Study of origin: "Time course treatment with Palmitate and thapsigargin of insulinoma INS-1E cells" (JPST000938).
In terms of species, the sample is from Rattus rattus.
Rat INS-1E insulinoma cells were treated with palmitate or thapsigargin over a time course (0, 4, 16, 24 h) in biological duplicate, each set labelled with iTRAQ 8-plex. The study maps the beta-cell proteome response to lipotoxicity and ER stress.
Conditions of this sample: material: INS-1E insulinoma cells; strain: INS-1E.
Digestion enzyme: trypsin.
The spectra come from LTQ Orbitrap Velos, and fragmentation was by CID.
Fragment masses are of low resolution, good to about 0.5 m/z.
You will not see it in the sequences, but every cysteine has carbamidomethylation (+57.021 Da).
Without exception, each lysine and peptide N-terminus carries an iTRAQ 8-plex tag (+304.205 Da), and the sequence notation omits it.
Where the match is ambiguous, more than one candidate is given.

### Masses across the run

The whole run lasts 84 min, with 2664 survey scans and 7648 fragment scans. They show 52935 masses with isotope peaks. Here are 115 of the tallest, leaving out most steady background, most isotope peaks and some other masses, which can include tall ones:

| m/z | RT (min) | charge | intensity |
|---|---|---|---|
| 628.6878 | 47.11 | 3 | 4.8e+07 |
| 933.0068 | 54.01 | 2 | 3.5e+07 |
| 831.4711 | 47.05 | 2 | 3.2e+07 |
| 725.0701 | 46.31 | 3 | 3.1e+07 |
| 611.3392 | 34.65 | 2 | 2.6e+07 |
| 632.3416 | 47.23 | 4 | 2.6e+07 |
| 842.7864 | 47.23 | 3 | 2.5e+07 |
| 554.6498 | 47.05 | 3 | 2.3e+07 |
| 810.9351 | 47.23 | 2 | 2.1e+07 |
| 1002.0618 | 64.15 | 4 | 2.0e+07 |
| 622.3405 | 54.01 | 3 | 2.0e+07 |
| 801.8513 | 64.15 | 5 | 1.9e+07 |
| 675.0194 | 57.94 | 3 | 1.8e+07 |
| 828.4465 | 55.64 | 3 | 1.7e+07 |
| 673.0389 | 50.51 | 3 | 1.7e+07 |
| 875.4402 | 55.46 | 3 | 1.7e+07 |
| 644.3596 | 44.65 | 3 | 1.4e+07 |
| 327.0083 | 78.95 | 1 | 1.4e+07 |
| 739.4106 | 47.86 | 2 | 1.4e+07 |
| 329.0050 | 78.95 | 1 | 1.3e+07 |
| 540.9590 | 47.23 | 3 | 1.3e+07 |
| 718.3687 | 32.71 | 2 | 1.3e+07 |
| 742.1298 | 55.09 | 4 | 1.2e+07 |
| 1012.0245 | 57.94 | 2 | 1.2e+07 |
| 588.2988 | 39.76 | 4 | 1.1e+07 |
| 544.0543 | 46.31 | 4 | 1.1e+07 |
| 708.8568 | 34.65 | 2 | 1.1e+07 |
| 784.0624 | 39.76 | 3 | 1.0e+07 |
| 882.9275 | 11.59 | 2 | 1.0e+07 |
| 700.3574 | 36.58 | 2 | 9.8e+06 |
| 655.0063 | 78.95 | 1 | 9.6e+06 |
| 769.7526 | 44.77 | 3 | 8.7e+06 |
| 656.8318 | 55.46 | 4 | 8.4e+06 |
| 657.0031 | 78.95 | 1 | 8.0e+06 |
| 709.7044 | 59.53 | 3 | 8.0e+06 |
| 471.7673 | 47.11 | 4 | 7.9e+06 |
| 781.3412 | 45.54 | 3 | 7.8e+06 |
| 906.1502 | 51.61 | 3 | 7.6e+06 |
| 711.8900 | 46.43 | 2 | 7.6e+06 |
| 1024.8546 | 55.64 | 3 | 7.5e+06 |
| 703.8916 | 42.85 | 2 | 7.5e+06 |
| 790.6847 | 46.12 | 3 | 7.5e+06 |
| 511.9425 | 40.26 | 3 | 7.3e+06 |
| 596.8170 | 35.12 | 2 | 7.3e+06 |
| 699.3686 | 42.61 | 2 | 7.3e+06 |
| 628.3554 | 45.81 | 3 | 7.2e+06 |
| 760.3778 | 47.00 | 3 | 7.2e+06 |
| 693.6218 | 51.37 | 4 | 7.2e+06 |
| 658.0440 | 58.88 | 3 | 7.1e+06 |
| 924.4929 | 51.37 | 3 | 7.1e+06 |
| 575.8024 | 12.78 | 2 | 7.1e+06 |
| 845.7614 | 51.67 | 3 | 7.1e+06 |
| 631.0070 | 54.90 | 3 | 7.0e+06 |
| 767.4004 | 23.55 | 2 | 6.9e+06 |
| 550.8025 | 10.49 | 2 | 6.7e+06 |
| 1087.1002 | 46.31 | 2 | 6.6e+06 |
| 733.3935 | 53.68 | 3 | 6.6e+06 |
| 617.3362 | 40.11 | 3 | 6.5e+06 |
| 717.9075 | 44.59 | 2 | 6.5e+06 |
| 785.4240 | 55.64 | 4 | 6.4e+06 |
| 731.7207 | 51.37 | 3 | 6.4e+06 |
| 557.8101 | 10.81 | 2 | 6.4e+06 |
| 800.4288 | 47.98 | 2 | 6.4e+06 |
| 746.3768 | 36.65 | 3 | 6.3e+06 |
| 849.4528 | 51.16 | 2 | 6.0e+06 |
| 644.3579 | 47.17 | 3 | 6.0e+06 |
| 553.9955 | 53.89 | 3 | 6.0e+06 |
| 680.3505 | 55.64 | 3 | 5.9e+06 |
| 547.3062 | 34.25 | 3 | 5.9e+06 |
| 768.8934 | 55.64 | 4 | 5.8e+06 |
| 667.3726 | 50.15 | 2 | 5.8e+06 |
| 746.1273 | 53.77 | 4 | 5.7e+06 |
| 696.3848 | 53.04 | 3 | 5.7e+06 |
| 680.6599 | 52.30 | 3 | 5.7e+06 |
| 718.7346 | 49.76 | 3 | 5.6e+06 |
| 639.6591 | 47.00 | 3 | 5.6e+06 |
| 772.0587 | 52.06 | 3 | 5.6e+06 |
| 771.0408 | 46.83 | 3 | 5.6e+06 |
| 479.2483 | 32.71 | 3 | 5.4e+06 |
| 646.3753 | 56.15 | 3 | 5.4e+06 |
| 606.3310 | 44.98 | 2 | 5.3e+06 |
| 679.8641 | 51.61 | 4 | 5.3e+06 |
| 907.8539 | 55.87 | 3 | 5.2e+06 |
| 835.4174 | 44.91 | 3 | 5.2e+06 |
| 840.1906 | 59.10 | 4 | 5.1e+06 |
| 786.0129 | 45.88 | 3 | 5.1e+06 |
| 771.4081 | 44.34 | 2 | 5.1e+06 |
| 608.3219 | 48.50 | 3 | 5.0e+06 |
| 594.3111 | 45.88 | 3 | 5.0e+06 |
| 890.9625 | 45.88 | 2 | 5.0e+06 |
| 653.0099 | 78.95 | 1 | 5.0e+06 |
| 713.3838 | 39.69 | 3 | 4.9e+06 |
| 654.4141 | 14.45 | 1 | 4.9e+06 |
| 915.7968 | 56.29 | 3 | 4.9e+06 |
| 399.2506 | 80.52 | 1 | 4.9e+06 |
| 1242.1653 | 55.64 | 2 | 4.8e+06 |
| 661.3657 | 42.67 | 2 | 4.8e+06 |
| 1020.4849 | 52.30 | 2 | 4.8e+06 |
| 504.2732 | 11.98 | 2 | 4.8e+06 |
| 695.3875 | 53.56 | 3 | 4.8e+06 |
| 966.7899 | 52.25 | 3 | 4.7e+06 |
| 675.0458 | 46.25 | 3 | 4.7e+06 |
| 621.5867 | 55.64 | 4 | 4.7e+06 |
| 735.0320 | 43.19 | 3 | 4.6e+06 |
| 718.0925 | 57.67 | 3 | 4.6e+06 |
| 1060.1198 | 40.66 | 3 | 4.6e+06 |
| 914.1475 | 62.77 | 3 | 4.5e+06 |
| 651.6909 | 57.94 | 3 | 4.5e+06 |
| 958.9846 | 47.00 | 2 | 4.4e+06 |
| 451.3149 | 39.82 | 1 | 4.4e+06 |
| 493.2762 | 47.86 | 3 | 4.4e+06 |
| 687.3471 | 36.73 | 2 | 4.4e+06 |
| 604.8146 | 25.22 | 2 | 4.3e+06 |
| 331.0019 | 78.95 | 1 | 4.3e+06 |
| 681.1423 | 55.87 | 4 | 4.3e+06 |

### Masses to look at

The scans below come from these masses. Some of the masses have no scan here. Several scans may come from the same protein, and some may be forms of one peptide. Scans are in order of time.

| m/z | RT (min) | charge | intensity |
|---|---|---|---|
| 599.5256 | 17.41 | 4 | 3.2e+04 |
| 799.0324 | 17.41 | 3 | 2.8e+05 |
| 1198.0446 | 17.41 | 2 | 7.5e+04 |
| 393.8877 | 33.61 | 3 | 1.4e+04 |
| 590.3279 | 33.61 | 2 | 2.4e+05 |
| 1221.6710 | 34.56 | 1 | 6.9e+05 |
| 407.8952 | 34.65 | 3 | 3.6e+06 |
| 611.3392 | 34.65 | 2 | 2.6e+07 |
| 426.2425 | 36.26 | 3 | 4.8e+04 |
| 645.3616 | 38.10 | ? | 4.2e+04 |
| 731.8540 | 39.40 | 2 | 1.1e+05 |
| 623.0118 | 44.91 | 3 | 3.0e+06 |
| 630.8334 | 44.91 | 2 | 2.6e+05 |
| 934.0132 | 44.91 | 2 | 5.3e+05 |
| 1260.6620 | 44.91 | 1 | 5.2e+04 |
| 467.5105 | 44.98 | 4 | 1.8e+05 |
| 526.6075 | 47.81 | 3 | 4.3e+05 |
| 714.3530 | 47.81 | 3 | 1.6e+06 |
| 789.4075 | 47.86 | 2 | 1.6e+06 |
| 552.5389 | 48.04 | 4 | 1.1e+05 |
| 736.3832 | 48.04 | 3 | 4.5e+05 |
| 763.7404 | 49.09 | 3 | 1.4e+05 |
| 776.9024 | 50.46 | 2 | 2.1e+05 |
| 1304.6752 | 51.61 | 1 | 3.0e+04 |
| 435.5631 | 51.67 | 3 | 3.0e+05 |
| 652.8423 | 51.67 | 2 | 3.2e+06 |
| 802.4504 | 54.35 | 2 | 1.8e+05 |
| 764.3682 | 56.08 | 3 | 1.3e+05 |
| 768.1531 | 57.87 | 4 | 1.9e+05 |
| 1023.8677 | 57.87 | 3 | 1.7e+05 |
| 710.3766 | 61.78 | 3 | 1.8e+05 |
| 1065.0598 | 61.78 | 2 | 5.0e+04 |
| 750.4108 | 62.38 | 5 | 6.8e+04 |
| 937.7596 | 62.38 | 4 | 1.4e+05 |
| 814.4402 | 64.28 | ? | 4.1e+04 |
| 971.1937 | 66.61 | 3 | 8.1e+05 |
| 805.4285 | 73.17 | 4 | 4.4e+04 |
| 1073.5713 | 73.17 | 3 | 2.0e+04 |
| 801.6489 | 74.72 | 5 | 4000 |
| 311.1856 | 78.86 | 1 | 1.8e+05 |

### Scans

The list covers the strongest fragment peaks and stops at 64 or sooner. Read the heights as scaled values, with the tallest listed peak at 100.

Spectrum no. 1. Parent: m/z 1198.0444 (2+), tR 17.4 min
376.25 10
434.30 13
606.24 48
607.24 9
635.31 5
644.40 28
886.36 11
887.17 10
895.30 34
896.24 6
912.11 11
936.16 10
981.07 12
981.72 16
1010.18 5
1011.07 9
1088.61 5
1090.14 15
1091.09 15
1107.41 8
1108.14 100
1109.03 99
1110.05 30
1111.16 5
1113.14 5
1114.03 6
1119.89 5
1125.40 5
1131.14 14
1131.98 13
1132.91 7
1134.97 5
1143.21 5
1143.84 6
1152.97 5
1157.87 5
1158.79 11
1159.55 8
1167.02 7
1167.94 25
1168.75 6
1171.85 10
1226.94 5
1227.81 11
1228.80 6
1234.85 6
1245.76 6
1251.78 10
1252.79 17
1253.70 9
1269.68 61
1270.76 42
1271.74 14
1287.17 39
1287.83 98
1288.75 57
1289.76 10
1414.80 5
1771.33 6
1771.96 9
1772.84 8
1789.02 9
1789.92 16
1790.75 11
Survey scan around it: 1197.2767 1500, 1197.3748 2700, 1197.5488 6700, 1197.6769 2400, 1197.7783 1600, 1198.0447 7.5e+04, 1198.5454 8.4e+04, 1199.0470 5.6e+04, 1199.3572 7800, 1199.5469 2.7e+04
Interpreted peaks:
y13 1287.83
y13 iso1 1288.75
b3 606.24
y18 2+ 895.30
y13 2+ 644.40
b10 1252.79
y18 1789.92
y20 2+ 981.72
b1 434.30
y18 iso1 1790.75
y3 376.25
b10 iso1 1253.70
y18-H2O 1771.96
b3 iso1 607.24
y13-H2O 2+ 635.31
y11-H2O 1125.40
Suggested sequence: EGDCGLGDSGPPGTSGRDNSR - 90%
Protein: Carboxypeptidase D (Cpd, Q9JHW1, Rattus norvegicus)

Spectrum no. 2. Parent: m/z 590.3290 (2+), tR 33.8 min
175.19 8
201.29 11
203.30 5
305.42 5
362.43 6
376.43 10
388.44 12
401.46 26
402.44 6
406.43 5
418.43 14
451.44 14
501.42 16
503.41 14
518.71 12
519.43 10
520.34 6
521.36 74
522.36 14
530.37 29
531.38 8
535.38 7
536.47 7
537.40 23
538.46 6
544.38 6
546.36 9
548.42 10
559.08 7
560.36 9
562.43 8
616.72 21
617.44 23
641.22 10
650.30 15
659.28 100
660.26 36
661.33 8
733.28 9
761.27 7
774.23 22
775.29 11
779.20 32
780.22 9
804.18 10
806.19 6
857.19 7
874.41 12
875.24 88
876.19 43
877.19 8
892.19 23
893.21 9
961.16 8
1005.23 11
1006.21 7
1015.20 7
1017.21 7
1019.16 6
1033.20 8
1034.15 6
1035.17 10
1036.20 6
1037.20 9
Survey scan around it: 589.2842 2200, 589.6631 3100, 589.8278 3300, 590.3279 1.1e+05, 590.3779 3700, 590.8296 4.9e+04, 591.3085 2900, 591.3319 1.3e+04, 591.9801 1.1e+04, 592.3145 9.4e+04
Interpreted peaks:
y5 659.28
b2 521.36
y5 iso1 660.26
b4 779.20
y4 530.37
b5 892.19
y6 774.23
b3 650.30
b2 iso1 522.36
b5-H2O 874.41
y6 iso1 775.29
y5-H2O 641.22
b4 iso1 780.22
b5 iso1 893.21
y1 175.19
y4 iso1 531.38
b4-H2O 761.27
Suggested sequence: TDEELLR - 99%
Protein: RNA pseudouridine synthase domain containing 2 (Rpusd2, D4ACD4, Rattus norvegicus)

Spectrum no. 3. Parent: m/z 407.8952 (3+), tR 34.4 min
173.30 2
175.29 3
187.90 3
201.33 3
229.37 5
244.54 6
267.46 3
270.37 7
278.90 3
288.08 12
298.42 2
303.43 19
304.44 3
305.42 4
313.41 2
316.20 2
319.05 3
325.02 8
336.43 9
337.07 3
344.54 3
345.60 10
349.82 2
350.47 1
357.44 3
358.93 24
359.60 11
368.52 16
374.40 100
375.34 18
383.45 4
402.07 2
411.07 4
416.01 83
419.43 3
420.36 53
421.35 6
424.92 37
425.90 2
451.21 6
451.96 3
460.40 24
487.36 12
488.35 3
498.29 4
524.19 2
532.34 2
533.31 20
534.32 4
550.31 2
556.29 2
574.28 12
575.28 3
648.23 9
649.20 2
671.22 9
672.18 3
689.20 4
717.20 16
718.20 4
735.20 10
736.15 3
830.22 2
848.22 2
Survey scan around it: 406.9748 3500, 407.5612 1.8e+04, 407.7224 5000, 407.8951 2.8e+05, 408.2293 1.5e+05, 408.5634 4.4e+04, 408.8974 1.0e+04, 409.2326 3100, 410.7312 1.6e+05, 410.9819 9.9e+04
Interpreted peaks:
y3 374.40
b5-H2O 2+ 416.01
b1 420.36
b5 2+ 424.92
b6 2+ 460.40
b2 533.31
y2 303.43
y3 iso1 375.34
b4 2+ 368.52
y4 487.36
y5 2+ 288.08
y5 574.28
b4 735.20
y6 2+ 345.60
b3 648.23
y6-H2O 2+ 336.43
b1 iso1 421.35
b2 iso1 534.32
y5 iso1 575.28
y4 iso1 488.35
b4 iso1 736.15
b3 iso1 649.20
Suggested sequence: DIDSLAQR - 99%
Protein: Protein ERGIC-53 (Lman1, Q62902, Rattus norvegicus)

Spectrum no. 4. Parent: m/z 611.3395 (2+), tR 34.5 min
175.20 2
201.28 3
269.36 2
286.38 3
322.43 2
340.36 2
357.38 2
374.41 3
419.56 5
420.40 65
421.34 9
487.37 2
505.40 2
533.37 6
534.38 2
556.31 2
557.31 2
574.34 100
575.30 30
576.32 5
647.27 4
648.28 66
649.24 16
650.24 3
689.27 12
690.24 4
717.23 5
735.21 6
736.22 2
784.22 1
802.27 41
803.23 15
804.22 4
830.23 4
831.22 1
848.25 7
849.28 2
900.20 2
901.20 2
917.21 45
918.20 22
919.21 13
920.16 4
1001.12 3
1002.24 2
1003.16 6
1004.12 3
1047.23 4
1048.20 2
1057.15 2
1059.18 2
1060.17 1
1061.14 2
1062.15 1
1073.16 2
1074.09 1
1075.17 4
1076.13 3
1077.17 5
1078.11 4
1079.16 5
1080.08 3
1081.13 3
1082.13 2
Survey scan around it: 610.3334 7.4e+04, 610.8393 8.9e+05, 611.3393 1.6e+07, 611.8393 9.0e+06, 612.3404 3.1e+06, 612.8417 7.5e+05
The same neutral mass as scan 3, at another charge and at about the same time. The peaks in common include that scan's b1, b2, b3, b4, y4 and y5.
Interpreted peaks:
y5 574.34
b3 648.28
b1 420.40
y7 802.27
y5 iso1 575.30
b3 iso1 649.24
y7 iso1 803.23
y6 689.27
b1 iso1 421.34
b5 848.25
b2 533.37
b4 735.21
b4-H2O 717.23
y6 iso1 690.24
b5-H2O 830.23
y5-H2O 556.31
b5 iso1 849.28
y4 487.37
b4 iso1 736.22
b2 iso1 534.38
b5-H2O iso1 831.22
Suggested sequence: DIDSLAQR - 99%
Protein: Protein ERGIC-53 (Lman1, Q62902, Rattus norvegicus)

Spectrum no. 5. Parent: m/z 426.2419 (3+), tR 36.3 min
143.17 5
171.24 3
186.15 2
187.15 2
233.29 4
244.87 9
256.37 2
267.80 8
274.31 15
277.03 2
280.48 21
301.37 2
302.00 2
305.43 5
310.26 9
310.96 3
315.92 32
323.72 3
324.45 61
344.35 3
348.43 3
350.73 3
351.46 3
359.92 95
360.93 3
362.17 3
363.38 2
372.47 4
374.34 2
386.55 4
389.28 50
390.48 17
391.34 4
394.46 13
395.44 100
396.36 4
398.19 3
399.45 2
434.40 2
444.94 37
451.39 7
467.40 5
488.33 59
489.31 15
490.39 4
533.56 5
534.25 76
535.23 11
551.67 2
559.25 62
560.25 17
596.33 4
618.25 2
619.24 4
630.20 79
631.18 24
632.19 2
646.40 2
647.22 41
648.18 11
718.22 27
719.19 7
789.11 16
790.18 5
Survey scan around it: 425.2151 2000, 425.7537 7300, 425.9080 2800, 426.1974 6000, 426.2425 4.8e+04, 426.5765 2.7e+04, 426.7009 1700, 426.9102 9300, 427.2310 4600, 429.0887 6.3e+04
Interpreted peaks:
b5 2+ 395.44
b4 2+ 359.92
y6 630.20
b2 534.25
y5 559.25
y4 488.33
y3 389.28
b3 647.22
b6 2+ 444.94
y6 2+ 315.92
b4 718.22
y6 iso1 631.18
y5 2+ 280.48
y3 iso1 390.48
y5 iso1 560.25
y4 iso1 489.31
y2 274.31
b2 iso1 535.23
b3 iso1 648.18
y4 2+ 244.87
b2 2+ 267.80
b4 iso1 719.19
Suggested sequence: NDLAAVDVR - 99%
Protein: Nucleolin (Ncl, P13383, Rattus norvegicus)

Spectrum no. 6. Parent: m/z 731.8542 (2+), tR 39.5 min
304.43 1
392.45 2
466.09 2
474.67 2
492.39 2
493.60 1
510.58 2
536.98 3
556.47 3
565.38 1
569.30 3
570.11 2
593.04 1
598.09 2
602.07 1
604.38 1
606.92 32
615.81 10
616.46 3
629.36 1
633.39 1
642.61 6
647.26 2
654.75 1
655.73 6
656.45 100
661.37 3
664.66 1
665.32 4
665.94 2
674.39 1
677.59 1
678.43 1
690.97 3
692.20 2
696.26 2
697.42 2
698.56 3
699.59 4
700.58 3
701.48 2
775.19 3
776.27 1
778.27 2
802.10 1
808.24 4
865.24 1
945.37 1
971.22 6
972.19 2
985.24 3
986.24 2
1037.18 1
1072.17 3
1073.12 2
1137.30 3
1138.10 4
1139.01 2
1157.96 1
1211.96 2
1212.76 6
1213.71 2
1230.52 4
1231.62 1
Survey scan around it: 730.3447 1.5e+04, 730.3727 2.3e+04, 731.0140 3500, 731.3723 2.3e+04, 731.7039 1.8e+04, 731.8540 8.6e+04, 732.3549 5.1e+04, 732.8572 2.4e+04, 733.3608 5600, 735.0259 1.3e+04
Interpreted peaks:
b9 2+ 615.81
b6 971.22
b9 1230.52
b5 808.24
b4 661.37
b6 iso1 972.19
b9 iso1 1231.62
Suggested sequence: GADIM[Oxidation]YTGTVD - 75%
Protein: ADP/ATP translocase 1 (Slc25a4, Q05962, Rattus norvegicus), if the peptide is right

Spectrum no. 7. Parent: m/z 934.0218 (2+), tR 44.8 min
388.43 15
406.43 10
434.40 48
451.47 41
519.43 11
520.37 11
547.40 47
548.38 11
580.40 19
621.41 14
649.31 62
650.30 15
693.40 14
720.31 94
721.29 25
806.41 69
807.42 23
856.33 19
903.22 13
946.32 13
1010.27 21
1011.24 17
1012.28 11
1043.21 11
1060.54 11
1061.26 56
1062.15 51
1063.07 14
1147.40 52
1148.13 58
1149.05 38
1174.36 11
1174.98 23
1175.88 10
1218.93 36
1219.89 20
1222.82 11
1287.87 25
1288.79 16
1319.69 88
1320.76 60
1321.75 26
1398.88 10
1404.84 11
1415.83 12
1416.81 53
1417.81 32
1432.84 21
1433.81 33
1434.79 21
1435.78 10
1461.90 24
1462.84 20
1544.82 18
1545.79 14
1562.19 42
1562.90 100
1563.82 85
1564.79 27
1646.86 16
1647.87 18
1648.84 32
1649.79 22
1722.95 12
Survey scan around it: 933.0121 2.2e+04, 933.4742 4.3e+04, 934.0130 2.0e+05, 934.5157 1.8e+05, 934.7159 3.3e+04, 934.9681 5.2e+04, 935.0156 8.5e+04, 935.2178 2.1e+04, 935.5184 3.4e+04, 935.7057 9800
Interpreted peaks:
b5 720.31
y4 806.41
b4 649.31
b11 1416.81
y7 1147.40
y1 451.47
y8 1218.93
b11 iso1 1417.81
b10 1287.87
b5 iso1 721.29
y11 1461.90
y4 iso1 807.42
y8 iso1 1219.89
y11 iso1 1462.84
y2 580.40
b10 iso1 1288.79
b4 iso1 650.30
y3 693.40
a4 621.41
b7 946.32
b3 520.37
y10 1404.84
b1 406.43
b11-H2O 1398.88
Suggested sequence: TGGEAPEDLLEK - 90%
Protein: Thimet oligopeptidase (Thop1, P24155, Rattus norvegicus)

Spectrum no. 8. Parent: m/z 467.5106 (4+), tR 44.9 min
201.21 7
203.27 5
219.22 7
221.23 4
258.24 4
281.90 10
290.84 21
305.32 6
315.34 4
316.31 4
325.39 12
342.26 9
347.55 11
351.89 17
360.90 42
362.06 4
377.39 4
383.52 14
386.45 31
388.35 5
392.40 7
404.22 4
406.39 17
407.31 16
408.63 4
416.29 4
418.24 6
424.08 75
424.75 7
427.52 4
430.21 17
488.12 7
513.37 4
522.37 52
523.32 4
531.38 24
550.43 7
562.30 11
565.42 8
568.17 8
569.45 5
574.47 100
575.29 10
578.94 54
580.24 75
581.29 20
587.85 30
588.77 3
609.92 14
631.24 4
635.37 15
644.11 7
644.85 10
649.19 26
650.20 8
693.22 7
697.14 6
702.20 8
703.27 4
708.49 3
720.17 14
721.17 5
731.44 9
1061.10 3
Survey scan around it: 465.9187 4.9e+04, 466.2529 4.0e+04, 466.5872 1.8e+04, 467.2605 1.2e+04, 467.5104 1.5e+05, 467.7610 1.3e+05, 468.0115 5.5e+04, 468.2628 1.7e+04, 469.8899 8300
The same neutral mass as scan 7, in a different charge state and at about the same time. The peaks in common include that scan's b1, b4, b5, y2 and y3.
Interpreted peaks:
y7 2+ 574.47
y2 580.24
b9-H2O 2+ 578.94
b8-H2O 2+ 522.37
b9 2+ 587.85
b4 649.19
b8 2+ 531.38
y2 2+ 290.84
y2 iso1 581.29
b1 406.39
b10-H2O 2+ 635.37
y8 2+ 609.92
b5 720.17
y2-H2O 562.30
y11 2+ 731.44
y7-H2O 2+ 565.42
b4 iso1 650.20
b5-H2O 702.20
y3 693.22
b5 iso1 721.17
b4-H2O 631.24
b5-H2O iso1 703.27
Suggested sequence: TGGEAPEDLLEK - 99%
Protein: Thimet oligopeptidase (Thop1, P24155, Rattus norvegicus)

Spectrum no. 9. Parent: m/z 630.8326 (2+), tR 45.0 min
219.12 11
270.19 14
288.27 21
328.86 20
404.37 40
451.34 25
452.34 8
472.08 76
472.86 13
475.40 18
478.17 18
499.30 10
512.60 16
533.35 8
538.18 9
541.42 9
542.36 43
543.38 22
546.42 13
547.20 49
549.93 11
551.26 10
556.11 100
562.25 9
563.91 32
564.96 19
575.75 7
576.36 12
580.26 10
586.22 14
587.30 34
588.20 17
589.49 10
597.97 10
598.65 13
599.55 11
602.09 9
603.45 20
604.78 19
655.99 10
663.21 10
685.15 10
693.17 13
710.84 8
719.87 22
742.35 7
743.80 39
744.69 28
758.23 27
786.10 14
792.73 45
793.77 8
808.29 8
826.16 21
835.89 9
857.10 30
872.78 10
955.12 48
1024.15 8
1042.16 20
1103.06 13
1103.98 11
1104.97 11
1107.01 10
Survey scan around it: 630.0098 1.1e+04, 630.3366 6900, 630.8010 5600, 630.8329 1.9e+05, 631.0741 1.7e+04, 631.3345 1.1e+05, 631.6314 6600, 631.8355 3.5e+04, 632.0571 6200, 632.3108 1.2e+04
Interpreted peaks:
b6 955.12
y8 857.10
b5 826.16
b7 1042.16
y7 786.10
b3 576.36
y2 219.12
b4 663.21
y6 685.15
y5 597.97
b5-H2O 808.29
b7-H2O 1024.15
Suggested sequence: VATSYESSL - 99%
Protein: BR serine/threonine kinase 2 (Brsk2, A0A8I6ABA6, Rattus norvegicus)

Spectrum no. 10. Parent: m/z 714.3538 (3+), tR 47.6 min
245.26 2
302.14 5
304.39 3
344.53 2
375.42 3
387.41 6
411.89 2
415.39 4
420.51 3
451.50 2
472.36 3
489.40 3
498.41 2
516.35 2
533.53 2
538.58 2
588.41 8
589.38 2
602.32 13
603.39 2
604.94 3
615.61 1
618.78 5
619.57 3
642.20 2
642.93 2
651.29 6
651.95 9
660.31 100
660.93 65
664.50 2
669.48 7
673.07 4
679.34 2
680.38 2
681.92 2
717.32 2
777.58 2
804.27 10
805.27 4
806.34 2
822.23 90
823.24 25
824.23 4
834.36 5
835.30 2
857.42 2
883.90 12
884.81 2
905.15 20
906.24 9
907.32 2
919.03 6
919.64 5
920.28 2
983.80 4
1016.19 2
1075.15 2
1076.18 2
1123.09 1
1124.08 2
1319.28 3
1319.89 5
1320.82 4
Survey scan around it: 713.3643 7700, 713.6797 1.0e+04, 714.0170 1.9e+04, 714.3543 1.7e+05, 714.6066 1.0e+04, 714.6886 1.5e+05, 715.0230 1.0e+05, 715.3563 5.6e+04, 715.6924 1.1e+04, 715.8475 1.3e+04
Interpreted peaks: no assignments
Suggested sequence: unknown

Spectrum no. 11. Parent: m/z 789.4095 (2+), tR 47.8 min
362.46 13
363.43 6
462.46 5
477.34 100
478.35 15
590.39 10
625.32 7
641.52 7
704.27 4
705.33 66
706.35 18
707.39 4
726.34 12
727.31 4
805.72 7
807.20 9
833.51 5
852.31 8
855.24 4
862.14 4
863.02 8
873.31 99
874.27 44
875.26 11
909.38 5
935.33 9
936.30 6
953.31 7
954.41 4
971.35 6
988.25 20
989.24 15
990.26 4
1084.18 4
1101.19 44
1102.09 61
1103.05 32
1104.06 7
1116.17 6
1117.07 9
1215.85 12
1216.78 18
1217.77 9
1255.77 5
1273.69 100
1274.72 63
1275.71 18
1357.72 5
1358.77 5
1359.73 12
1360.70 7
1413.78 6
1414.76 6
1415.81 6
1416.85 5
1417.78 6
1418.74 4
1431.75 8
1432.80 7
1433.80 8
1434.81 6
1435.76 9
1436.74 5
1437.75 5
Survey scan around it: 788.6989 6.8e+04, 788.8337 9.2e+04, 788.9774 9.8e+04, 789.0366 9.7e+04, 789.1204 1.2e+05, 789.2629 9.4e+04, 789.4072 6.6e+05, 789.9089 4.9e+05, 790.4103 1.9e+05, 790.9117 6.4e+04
Interpreted peaks:
b2 477.34
y7 873.31
b4 705.33
y7 iso1 874.27
y9 1101.19
y8 988.25
b4 iso1 706.35
y10 1216.78
b2 iso1 478.35
y8 iso1 989.24
b1 362.46
y6 726.34
b8 1215.85
b3 590.39
y10 iso1 1217.77
b6-H2O 935.33
b5 852.31
y5 625.32
b6 953.31
b6-H2O iso1 936.30
y4 462.46
b6 iso1 954.41
y6 iso1 727.31
Suggested sequence: GDLDFTYVTSR - 99%
Protein: Auxilin (Dnajc6, A0A8I6AMT9, Rattus norvegicus)

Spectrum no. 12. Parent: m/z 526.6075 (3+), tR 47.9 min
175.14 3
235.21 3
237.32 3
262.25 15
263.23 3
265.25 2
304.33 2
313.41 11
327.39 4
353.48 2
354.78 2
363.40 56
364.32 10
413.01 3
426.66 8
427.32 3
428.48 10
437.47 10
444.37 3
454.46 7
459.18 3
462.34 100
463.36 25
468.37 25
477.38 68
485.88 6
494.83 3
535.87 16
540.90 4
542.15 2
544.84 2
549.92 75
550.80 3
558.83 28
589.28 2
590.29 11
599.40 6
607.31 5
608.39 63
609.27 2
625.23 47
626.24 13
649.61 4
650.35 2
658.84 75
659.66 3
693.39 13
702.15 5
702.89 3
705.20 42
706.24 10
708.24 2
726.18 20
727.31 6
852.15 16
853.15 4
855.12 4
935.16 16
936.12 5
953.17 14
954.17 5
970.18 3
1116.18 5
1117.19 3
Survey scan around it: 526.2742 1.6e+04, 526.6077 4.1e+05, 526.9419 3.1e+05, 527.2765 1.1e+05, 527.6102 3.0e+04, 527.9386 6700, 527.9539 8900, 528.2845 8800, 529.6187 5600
The same neutral mass as scan 11, at another charge and at about the same time. Recurring here: that scan's b3, b4, b5, b6, y4, y5 and y6.
Interpreted peaks:
y4 462.34
b7-H2O 2+ 549.92
b9 2+ 658.84
b6 2+ or b2 477.38
b8 2+ 608.39
y6 2+ or y3 363.40
y5 625.23
b4 705.20
b7 2+ 558.83
b6-H2O 2+ 468.37
y4 iso1 463.36
y6 726.18
b5 852.15
y2 262.25
b6 953.17
b10-H2O 2+ 693.39
y5 iso1 626.24
b3 590.29
y5 2+ 313.41
y7 2+ 437.47
b4 iso1 706.24
y7-H2O 2+ or y7-NH3 2+ 428.48
b5 2+ 426.66
y6 iso1 727.31
b6 iso1 954.17
b5 iso1 853.15
y8 2+ 494.83
b2-H2O 459.18
y1 175.14
Suggested sequence: GDLDFTYVTSR - 99%
Protein: Auxilin (Dnajc6, A0A8I6AMT9, Rattus norvegicus)

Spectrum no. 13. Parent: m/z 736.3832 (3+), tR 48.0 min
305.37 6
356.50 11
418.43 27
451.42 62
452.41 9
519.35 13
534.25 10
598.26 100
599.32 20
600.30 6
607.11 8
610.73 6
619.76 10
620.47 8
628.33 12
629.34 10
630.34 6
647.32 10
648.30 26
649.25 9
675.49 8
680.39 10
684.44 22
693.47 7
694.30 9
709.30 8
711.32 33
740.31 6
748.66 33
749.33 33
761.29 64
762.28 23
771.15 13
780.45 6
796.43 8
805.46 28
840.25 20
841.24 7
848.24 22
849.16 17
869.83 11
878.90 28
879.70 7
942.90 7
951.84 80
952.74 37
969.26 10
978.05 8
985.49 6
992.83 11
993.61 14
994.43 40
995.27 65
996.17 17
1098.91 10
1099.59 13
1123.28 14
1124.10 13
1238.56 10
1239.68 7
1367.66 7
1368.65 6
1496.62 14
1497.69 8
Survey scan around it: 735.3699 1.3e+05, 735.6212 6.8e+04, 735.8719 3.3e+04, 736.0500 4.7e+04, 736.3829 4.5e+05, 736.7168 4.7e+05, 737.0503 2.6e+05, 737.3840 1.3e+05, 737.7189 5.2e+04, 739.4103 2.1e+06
Interpreted peaks:
y2 598.26
b6 995.27
b4 761.29
y1 451.42
b10 2+ 748.66
y3 711.32
b12 2+ 878.90
b11 2+ 805.46
b1 418.43
b3 648.30
b4 iso1 762.28
b5 848.24
b9 2+ 684.44
y2 iso1 599.32
y4 840.25
b6 iso1 996.17
b10 1496.62
b2 519.35
b12-H2O 2+ 869.83
b8 1238.56
y8 2+ 680.39
b8 2+ 619.76
y5 969.26
b3 iso1 649.25
y3-NH3 694.30
y1 iso1 452.41
b9-H2O 2+ 675.49
b11-H2O 2+ 796.43
y7 2+ 607.11
b10 iso1 1497.69
b8 iso1 1239.68
y3-H2O 693.47
y4 iso1 841.24
b9 1367.66
y10 2+ 780.45
b8-H2O 2+ 610.73
b9 iso1 1368.65
Suggested sequence: LTELSM[Oxidation]QDEELM[Oxidation]K - 99%
Protein: Mitochondrial import inner membrane translocase subunit Tim10 (Timm10, P62074, Rattus norvegicus)

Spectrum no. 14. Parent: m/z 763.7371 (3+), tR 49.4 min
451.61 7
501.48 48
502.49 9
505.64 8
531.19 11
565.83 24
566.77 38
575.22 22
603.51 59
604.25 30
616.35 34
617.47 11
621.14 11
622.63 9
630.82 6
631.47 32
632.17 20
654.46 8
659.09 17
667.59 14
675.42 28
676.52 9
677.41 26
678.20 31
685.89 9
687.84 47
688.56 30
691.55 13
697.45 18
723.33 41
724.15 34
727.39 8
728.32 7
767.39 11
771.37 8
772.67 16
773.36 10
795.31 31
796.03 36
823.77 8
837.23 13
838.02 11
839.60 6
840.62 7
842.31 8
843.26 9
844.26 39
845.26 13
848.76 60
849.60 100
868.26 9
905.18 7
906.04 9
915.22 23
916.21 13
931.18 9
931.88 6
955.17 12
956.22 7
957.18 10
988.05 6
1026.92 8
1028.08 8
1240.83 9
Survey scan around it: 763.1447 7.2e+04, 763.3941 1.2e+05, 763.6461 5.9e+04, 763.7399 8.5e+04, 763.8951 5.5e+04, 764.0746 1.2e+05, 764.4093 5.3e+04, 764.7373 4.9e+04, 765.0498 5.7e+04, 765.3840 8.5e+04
Interpreted peaks:
y4 501.48
b10 2+ 687.84
b11 2+ 723.33
y7 844.26
y5 616.35
b9 2+ 631.47
b3 675.42
y7 iso1 845.26
y5 iso1 617.47
b12 2+ 773.36
y4 iso1 502.49
b3 iso1 676.52
y6-H2O 727.39
Suggested sequence: EQIPAGTM[Oxidation]LLAVEDPQTR - 90%
Protein: Fucose kinase (Fcsk, A0ABK0LNN2, Rattus norvegicus)

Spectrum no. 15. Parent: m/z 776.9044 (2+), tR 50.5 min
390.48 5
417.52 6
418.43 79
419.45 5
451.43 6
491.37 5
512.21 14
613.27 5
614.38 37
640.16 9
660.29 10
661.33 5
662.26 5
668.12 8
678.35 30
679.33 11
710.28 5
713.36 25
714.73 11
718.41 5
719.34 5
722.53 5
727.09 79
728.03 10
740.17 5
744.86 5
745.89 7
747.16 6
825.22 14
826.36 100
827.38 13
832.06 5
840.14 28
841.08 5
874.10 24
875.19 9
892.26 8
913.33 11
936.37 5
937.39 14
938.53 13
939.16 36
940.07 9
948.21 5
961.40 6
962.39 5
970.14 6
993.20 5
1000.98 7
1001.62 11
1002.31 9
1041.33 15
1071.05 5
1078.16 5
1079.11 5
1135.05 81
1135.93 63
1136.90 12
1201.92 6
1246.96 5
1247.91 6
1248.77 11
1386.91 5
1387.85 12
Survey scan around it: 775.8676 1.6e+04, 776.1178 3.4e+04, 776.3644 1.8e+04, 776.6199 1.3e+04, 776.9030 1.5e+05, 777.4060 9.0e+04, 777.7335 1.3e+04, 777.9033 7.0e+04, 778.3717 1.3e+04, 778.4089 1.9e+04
Interpreted peaks:
b5 826.36
y10 1135.05
y6 727.09
b1 418.43
y10 iso1 1135.93
b3 614.38
y8 939.16
y7 840.14
b4 713.36
b7 1041.33
y4 512.21
b5 iso1 827.38
b10 1387.85
b6 913.33
y6 iso1 728.03
y5 640.16
y8 iso1 940.07
b1 iso1 419.45
y7 iso1 841.08
Suggested sequence: LPVVISQCGEM[Oxidation] - 99%
Protein: Peptidyl-prolyl cis-trans isomerase (Ppih, A6JZN2, Rattus norvegicus)

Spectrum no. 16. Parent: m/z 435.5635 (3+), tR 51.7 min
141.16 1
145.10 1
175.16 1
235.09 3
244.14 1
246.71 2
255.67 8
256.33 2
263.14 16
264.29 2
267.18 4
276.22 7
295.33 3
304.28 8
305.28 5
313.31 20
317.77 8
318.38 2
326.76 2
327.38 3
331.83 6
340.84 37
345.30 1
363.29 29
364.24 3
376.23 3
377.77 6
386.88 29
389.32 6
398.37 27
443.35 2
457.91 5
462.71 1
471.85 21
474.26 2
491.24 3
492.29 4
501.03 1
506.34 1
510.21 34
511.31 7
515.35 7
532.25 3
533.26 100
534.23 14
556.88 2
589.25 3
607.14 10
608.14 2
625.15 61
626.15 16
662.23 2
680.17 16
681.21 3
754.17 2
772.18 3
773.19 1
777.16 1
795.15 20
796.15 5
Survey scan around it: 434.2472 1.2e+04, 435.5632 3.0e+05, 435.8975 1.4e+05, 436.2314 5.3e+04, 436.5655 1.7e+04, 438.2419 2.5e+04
Interpreted peaks:
b2 533.26
y5 625.15
b3 2+ 340.84
y4 510.21
y6 2+ 386.88
y3 363.29
b4 2+ 398.37
b5 2+ 471.85
y5 2+ 313.31
b4 795.15
b3 680.17
y5 iso1 626.15
b2 iso1 534.23
y5-H2O 607.14
y4 2+ 255.67
y2 276.22
y4 iso1 511.31
b4 iso1 796.15
y3 iso1 364.24
b3 iso1 681.21
y6 772.18
y5-H2O iso1 608.14
y7 2+ 443.35
y6 iso1 773.19
Suggested sequence: DLFDFSTR - 99%
Protein: WD repeat-containing protein 18 (Wdr18, Q499N3, Rattus norvegicus)

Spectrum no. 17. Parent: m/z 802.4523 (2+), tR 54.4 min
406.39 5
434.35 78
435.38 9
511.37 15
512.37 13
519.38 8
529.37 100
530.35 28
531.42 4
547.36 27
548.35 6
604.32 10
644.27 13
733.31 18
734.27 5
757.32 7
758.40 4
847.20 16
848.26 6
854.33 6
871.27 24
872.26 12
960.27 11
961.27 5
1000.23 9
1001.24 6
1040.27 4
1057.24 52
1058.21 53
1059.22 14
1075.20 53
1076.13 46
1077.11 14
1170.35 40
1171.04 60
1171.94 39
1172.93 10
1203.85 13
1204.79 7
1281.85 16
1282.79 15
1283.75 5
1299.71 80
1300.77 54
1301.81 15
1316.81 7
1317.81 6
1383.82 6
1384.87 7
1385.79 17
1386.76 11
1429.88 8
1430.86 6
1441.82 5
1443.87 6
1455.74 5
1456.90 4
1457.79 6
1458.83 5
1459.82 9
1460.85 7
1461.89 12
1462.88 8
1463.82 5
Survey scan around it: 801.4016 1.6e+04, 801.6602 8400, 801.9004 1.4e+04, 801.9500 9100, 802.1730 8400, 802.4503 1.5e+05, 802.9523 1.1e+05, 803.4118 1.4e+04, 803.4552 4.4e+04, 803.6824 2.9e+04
Interpreted peaks:
y4 or y9 2+ 529.37
b1 434.35
y9 1057.24
y10 1170.35
b2 547.36
y7 871.27
b4 733.31
b5 847.20
y4-H2O 511.37
y5 644.27
y7 iso1 872.26
b6 960.27
b3 604.32
b1 iso1 435.38
y8 1000.23
b10 1429.88
a2 519.38
b9 1316.81
y6 757.32
b5 iso1 848.26
b10 iso1 1430.86
y8 iso1 1001.24
y7-NH3 854.33
b2 iso1 548.35
b9 iso1 1317.81
b4 iso1 734.27
b6 iso1 961.27
y6 iso1 758.40
Suggested sequence: ELGENLDQILR - 99%
Protein: Importin 9 (Ipo9, D4A857, Rattus norvegicus)

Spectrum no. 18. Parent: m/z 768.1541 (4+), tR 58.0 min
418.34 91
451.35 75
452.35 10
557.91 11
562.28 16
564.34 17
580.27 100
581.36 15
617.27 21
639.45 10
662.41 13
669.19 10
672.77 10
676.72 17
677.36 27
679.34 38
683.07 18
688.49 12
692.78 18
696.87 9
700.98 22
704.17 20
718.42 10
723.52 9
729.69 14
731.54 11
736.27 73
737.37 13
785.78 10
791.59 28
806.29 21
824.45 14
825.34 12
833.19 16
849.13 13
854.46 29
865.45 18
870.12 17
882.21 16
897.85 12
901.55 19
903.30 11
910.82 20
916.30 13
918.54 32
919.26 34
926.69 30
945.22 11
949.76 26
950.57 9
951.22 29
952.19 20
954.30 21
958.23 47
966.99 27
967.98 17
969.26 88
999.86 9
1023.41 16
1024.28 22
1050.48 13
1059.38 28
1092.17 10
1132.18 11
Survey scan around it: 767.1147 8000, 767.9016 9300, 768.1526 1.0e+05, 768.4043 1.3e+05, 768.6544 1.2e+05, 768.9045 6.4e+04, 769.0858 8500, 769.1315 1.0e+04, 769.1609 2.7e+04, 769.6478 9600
Interpreted peaks:
y2 580.27
b1 418.34
y15 2+ or b6 969.26
y1 451.35
y4 736.27
y3 679.34
y14 2+ 919.26
y13 2+ or a5 854.46
b16 2+ 1059.38
b15 2+ 1024.28
b13 2+ 910.82
y5 865.45
y7 1023.41
y2-H2O 562.28
y2 iso1 581.36
y4 iso1 737.37
b3 662.41
y1 iso1 452.35
y11 2+ 723.52
Suggested sequence: IPFYGSYTEM[Oxidation]DPVIIASEGVEK - 99%
Protein: Signal recognition particle subunit SRP54 (Srp54, Q6AYB5, Rattus norvegicus)

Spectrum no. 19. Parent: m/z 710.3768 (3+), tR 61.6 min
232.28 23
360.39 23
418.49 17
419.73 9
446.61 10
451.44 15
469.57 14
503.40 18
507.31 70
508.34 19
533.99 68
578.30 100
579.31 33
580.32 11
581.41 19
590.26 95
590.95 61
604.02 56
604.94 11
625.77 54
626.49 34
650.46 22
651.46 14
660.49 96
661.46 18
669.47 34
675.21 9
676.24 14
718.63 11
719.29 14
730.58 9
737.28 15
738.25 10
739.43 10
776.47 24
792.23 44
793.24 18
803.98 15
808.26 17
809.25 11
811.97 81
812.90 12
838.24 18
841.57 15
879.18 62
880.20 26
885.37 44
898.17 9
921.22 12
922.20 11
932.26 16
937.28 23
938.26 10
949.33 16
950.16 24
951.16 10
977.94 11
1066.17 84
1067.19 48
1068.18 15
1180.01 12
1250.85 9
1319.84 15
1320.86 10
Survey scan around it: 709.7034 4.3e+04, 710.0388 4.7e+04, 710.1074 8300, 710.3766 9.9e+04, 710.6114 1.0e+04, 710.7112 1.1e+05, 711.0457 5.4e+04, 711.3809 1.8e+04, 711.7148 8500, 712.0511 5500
Interpreted peaks:
y5 578.30
b9-H2O 2+ 660.49
b12 2+ 811.97
y4 507.31
y8 879.18
b8 2+ 625.77
y7 792.23
b13 2+ 885.37
b9 2+ 669.47
y5 iso1 579.31
y8 iso1 880.20
b11 2+ 776.47
b5 937.28
y2 232.28
b2 581.41
y4 iso1 508.34
b4 838.24
y7 iso1 793.24
b14 2+ 949.33
b10 2+ 719.29
y6-NH3 676.24
b15 2+ 977.94
b5 iso1 938.26
y6-H2O 675.21
Suggested sequence: LYQEVEIASVDAFQGR - 99%
Protein: Regulator of nonsense transcripts 1 (Upf1, A0A0U1RS25, Rattus norvegicus)

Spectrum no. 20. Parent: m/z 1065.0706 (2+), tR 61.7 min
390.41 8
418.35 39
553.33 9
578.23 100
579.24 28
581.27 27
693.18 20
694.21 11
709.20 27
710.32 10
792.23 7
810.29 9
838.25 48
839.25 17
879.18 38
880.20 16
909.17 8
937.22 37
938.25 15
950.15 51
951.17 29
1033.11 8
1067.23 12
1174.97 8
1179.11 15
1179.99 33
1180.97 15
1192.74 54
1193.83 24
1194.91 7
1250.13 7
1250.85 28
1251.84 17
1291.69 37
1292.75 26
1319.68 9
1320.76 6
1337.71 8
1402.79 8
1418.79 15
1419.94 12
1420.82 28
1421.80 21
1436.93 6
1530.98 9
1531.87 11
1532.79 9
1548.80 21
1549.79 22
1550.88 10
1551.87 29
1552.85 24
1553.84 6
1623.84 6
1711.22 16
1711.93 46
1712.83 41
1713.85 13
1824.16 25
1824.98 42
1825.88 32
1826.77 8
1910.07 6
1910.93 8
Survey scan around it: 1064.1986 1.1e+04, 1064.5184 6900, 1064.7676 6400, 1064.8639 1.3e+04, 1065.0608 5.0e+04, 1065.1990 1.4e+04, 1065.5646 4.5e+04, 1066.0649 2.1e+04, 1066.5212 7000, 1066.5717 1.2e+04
The same neutral mass as scan 19, at another charge and at about the same time. Recurring here: that scan's b2, b4, y5, y7 and y8.
Interpreted peaks:
y5 578.23
y11 1192.74
y9 950.15
b4 838.25
y15 1711.93
y15 iso1 1712.83
b1 418.35
y8 879.18
y12 1291.69
b11 1551.87
y9 iso1 951.17
y5 iso1 579.24
b8 1250.85
y13 1420.82
b3 709.20
b2 581.27
y12 iso1 1292.75
y11 iso1 1193.83
b11 iso1 1552.85
y14 iso1 1549.79
y14 1548.80
y13 iso1 1421.80
y6 693.18
b8 iso1 1251.84
b4 iso1 839.25
y8 iso1 880.20
b10-H2O 1418.79
b10-H2O iso1 1419.94
y6 iso1 694.21
b3 iso1 710.32
a2 553.33
b9-H2O 1319.68
b9 1337.71
y13-H2O 1402.79
a1 390.41
y7 792.23
b10 1436.93
Suggested sequence: LYQEVEIASVDAFQGR - 90%
Protein: Regulator of nonsense transcripts 1 (Upf1, A0A0U1RS25, Rattus norvegicus)

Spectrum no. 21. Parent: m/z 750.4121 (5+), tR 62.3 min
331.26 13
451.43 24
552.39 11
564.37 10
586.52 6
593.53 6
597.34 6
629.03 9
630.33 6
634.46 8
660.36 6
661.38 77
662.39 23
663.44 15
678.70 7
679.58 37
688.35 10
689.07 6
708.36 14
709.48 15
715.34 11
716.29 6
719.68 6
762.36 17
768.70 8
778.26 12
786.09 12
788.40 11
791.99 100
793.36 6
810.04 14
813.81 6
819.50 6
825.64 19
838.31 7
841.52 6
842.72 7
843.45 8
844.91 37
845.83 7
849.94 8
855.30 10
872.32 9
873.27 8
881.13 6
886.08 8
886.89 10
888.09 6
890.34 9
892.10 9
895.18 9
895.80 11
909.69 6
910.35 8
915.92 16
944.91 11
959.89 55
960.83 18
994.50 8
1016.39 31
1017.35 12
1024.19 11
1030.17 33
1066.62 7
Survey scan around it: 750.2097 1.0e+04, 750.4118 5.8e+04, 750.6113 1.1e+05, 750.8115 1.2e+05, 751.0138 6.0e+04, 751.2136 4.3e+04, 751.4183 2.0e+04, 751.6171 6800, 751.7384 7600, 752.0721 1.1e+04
Interpreted peaks:
y3 661.38
b15 2+ 959.89
b13 2+ 844.91
b16 2+ 1016.39
y1 451.43
y3 iso1 662.39
y4 762.36
y14 2+ 915.92
y3 2+ 331.26
b12 2+ 788.40
b14 2+ 895.80
y10 2+ 688.35
y2 564.37
y5 890.34
Suggested sequence: QALEEAATADRDITEINNLTAEAIQTPLK - 90%
Protein: Borealin (Cdca8, Q6AXW0, Rattus norvegicus)

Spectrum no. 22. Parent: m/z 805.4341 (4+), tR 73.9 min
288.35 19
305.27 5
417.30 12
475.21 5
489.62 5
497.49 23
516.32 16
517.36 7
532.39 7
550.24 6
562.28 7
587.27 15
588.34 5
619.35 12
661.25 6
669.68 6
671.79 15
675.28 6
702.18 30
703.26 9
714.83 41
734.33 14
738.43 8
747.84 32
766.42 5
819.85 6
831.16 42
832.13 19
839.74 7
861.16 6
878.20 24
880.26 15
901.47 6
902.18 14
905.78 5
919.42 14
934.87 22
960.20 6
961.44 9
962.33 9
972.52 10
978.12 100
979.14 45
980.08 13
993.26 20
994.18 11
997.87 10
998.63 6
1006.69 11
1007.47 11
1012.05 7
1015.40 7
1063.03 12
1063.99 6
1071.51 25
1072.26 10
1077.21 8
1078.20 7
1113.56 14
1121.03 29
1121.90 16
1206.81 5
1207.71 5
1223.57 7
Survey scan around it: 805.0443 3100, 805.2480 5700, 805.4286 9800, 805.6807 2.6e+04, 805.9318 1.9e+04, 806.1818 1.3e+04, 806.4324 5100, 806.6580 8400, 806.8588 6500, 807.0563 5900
Interpreted peaks:
y8 978.12
y8 iso1 979.14
y7 831.16
y6 702.18
b14 2+ 1121.03
b13 2+ 1071.51
b6 993.26
y7 iso1 832.13
y4 516.32
y5 587.27
b5 880.26
b10 2+ 734.33
y16 2+ 1113.56
y3 417.30
b3 619.35
b12 2+ 1006.69
b6 iso1 994.18
y6 iso1 703.26
y9 1077.21
b8 1223.57
y9 iso1 1078.20
y4 iso1 517.36
y11 2+ 819.85
b4 766.42
y8 2+ 489.62
y5 iso1 588.34
Suggested sequence: NLSFNITEDELKEVFEDAVEIR - 99%
Protein: Nucleolin (Ncl, P13383, Rattus norvegicus)

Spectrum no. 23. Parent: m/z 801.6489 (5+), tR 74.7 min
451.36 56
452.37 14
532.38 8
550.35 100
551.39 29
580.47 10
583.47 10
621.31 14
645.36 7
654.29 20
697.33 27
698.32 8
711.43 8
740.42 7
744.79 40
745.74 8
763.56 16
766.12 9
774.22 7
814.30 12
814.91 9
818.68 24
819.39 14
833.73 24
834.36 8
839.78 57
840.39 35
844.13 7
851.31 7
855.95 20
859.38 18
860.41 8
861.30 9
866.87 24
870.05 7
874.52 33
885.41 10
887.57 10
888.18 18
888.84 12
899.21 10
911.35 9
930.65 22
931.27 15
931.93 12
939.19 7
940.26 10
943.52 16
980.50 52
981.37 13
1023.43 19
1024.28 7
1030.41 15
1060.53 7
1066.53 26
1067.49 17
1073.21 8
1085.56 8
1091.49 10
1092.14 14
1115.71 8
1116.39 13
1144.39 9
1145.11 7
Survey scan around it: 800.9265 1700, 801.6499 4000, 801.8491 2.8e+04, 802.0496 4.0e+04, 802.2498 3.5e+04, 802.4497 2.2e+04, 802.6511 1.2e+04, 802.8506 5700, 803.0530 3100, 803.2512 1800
Interpreted peaks: no assignments
Suggested sequence: no peptide assigned

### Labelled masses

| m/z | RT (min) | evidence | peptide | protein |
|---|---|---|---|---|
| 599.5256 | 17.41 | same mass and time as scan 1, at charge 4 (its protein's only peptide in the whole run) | EGDCGLGDSGPPGTSGRDNSR | Cpd (rests on one peptide) |
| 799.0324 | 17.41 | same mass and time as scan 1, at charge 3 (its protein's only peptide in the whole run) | EGDCGLGDSGPPGTSGRDNSR | Cpd (rests on one peptide) |
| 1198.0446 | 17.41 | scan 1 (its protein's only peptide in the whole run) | EGDCGLGDSGPPGTSGRDNSR | Cpd (rests on one peptide) |
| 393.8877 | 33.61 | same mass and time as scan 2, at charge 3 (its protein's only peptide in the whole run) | TDEELLR | Rpusd2 (rests on one peptide) |
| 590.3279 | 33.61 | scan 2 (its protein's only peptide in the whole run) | TDEELLR | Rpusd2 (rests on one peptide) |
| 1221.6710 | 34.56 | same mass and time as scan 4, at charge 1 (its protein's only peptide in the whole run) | DIDSLAQR | Lman1 (rests on one peptide) |
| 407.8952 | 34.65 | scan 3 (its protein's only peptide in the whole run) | DIDSLAQR | Lman1 (rests on one peptide) |
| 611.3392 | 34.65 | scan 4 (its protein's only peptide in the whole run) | DIDSLAQR | Lman1 (rests on one peptide) |
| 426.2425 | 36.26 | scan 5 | NDLAAVDVR | Ncl |
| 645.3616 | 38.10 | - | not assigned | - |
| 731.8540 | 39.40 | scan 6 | GADIM[Oxidation]YTGTVD (uncertain) | Slc25a4, if the peptide is right |
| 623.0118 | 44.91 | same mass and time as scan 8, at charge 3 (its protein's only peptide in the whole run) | TGGEAPEDLLEK | Thop1 (rests on one peptide) |
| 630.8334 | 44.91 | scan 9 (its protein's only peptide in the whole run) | VATSYESSL | Brsk2 (rests on one peptide) |
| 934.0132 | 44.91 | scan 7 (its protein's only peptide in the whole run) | TGGEAPEDLLEK | Thop1 (rests on one peptide) |
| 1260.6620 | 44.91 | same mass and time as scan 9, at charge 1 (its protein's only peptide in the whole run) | VATSYESSL | Brsk2 (rests on one peptide) |
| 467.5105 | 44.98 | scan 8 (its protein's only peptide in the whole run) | TGGEAPEDLLEK | Thop1 (rests on one peptide) |
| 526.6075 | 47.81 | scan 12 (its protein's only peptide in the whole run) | GDLDFTYVTSR | Dnajc6 (rests on one peptide) |
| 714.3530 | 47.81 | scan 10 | not assigned | - |
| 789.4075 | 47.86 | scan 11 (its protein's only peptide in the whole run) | GDLDFTYVTSR | Dnajc6 (rests on one peptide) |
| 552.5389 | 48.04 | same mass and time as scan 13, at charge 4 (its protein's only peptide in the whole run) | LTELSM[Oxidation]QDEELM[Oxidation]K | Timm10 (rests on one peptide) |
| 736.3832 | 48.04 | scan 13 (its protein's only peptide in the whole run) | LTELSM[Oxidation]QDEELM[Oxidation]K | Timm10 (rests on one peptide) |
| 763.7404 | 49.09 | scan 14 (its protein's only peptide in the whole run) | EQIPAGTM[Oxidation]LLAVEDPQTR | Fcsk (rests on one peptide) |
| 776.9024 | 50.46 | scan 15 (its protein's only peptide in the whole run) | LPVVISQCGEM[Oxidation] | Ppih (rests on one peptide) |
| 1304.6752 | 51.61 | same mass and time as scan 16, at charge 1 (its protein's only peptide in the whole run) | DLFDFSTR | Wdr18 (rests on one peptide) |
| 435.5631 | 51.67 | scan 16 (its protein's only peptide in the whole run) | DLFDFSTR | Wdr18 (rests on one peptide) |
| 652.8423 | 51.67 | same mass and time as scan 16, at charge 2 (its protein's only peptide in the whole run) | DLFDFSTR | Wdr18 (rests on one peptide) |
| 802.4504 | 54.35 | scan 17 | ELGENLDQILR | Ipo9 |
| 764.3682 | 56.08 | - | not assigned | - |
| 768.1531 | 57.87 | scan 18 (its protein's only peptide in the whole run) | IPFYGSYTEM[Oxidation]DPVIIASEGVEK | Srp54 (rests on one peptide) |
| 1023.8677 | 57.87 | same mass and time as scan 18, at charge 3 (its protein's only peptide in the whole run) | IPFYGSYTEM[Oxidation]DPVIIASEGVEK | Srp54 (rests on one peptide) |
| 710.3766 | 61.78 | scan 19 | LYQEVEIASVDAFQGR | Upf1 |
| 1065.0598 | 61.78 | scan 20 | LYQEVEIASVDAFQGR | Upf1 |
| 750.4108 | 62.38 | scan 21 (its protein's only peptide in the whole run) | QALEEAATADRDITEINNLTAEAIQTPLK | Cdca8 (rests on one peptide) |
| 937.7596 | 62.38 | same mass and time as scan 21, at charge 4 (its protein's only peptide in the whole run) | QALEEAATADRDITEINNLTAEAIQTPLK | Cdca8 (rests on one peptide) |
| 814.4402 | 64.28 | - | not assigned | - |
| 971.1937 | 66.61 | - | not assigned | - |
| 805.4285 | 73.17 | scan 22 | NLSFNITEDELKEVFEDAVEIR | Ncl |
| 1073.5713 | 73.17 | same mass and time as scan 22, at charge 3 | NLSFNITEDELKEVFEDAVEIR | Ncl |
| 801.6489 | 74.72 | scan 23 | not assigned | - |
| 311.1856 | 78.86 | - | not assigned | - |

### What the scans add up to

- Scans 5 and 22: 2 peptides of Nucleolin (Ncl, P13383, Rattus norvegicus). These scans cover residues 338-346 and 403-424 of its 713 residues.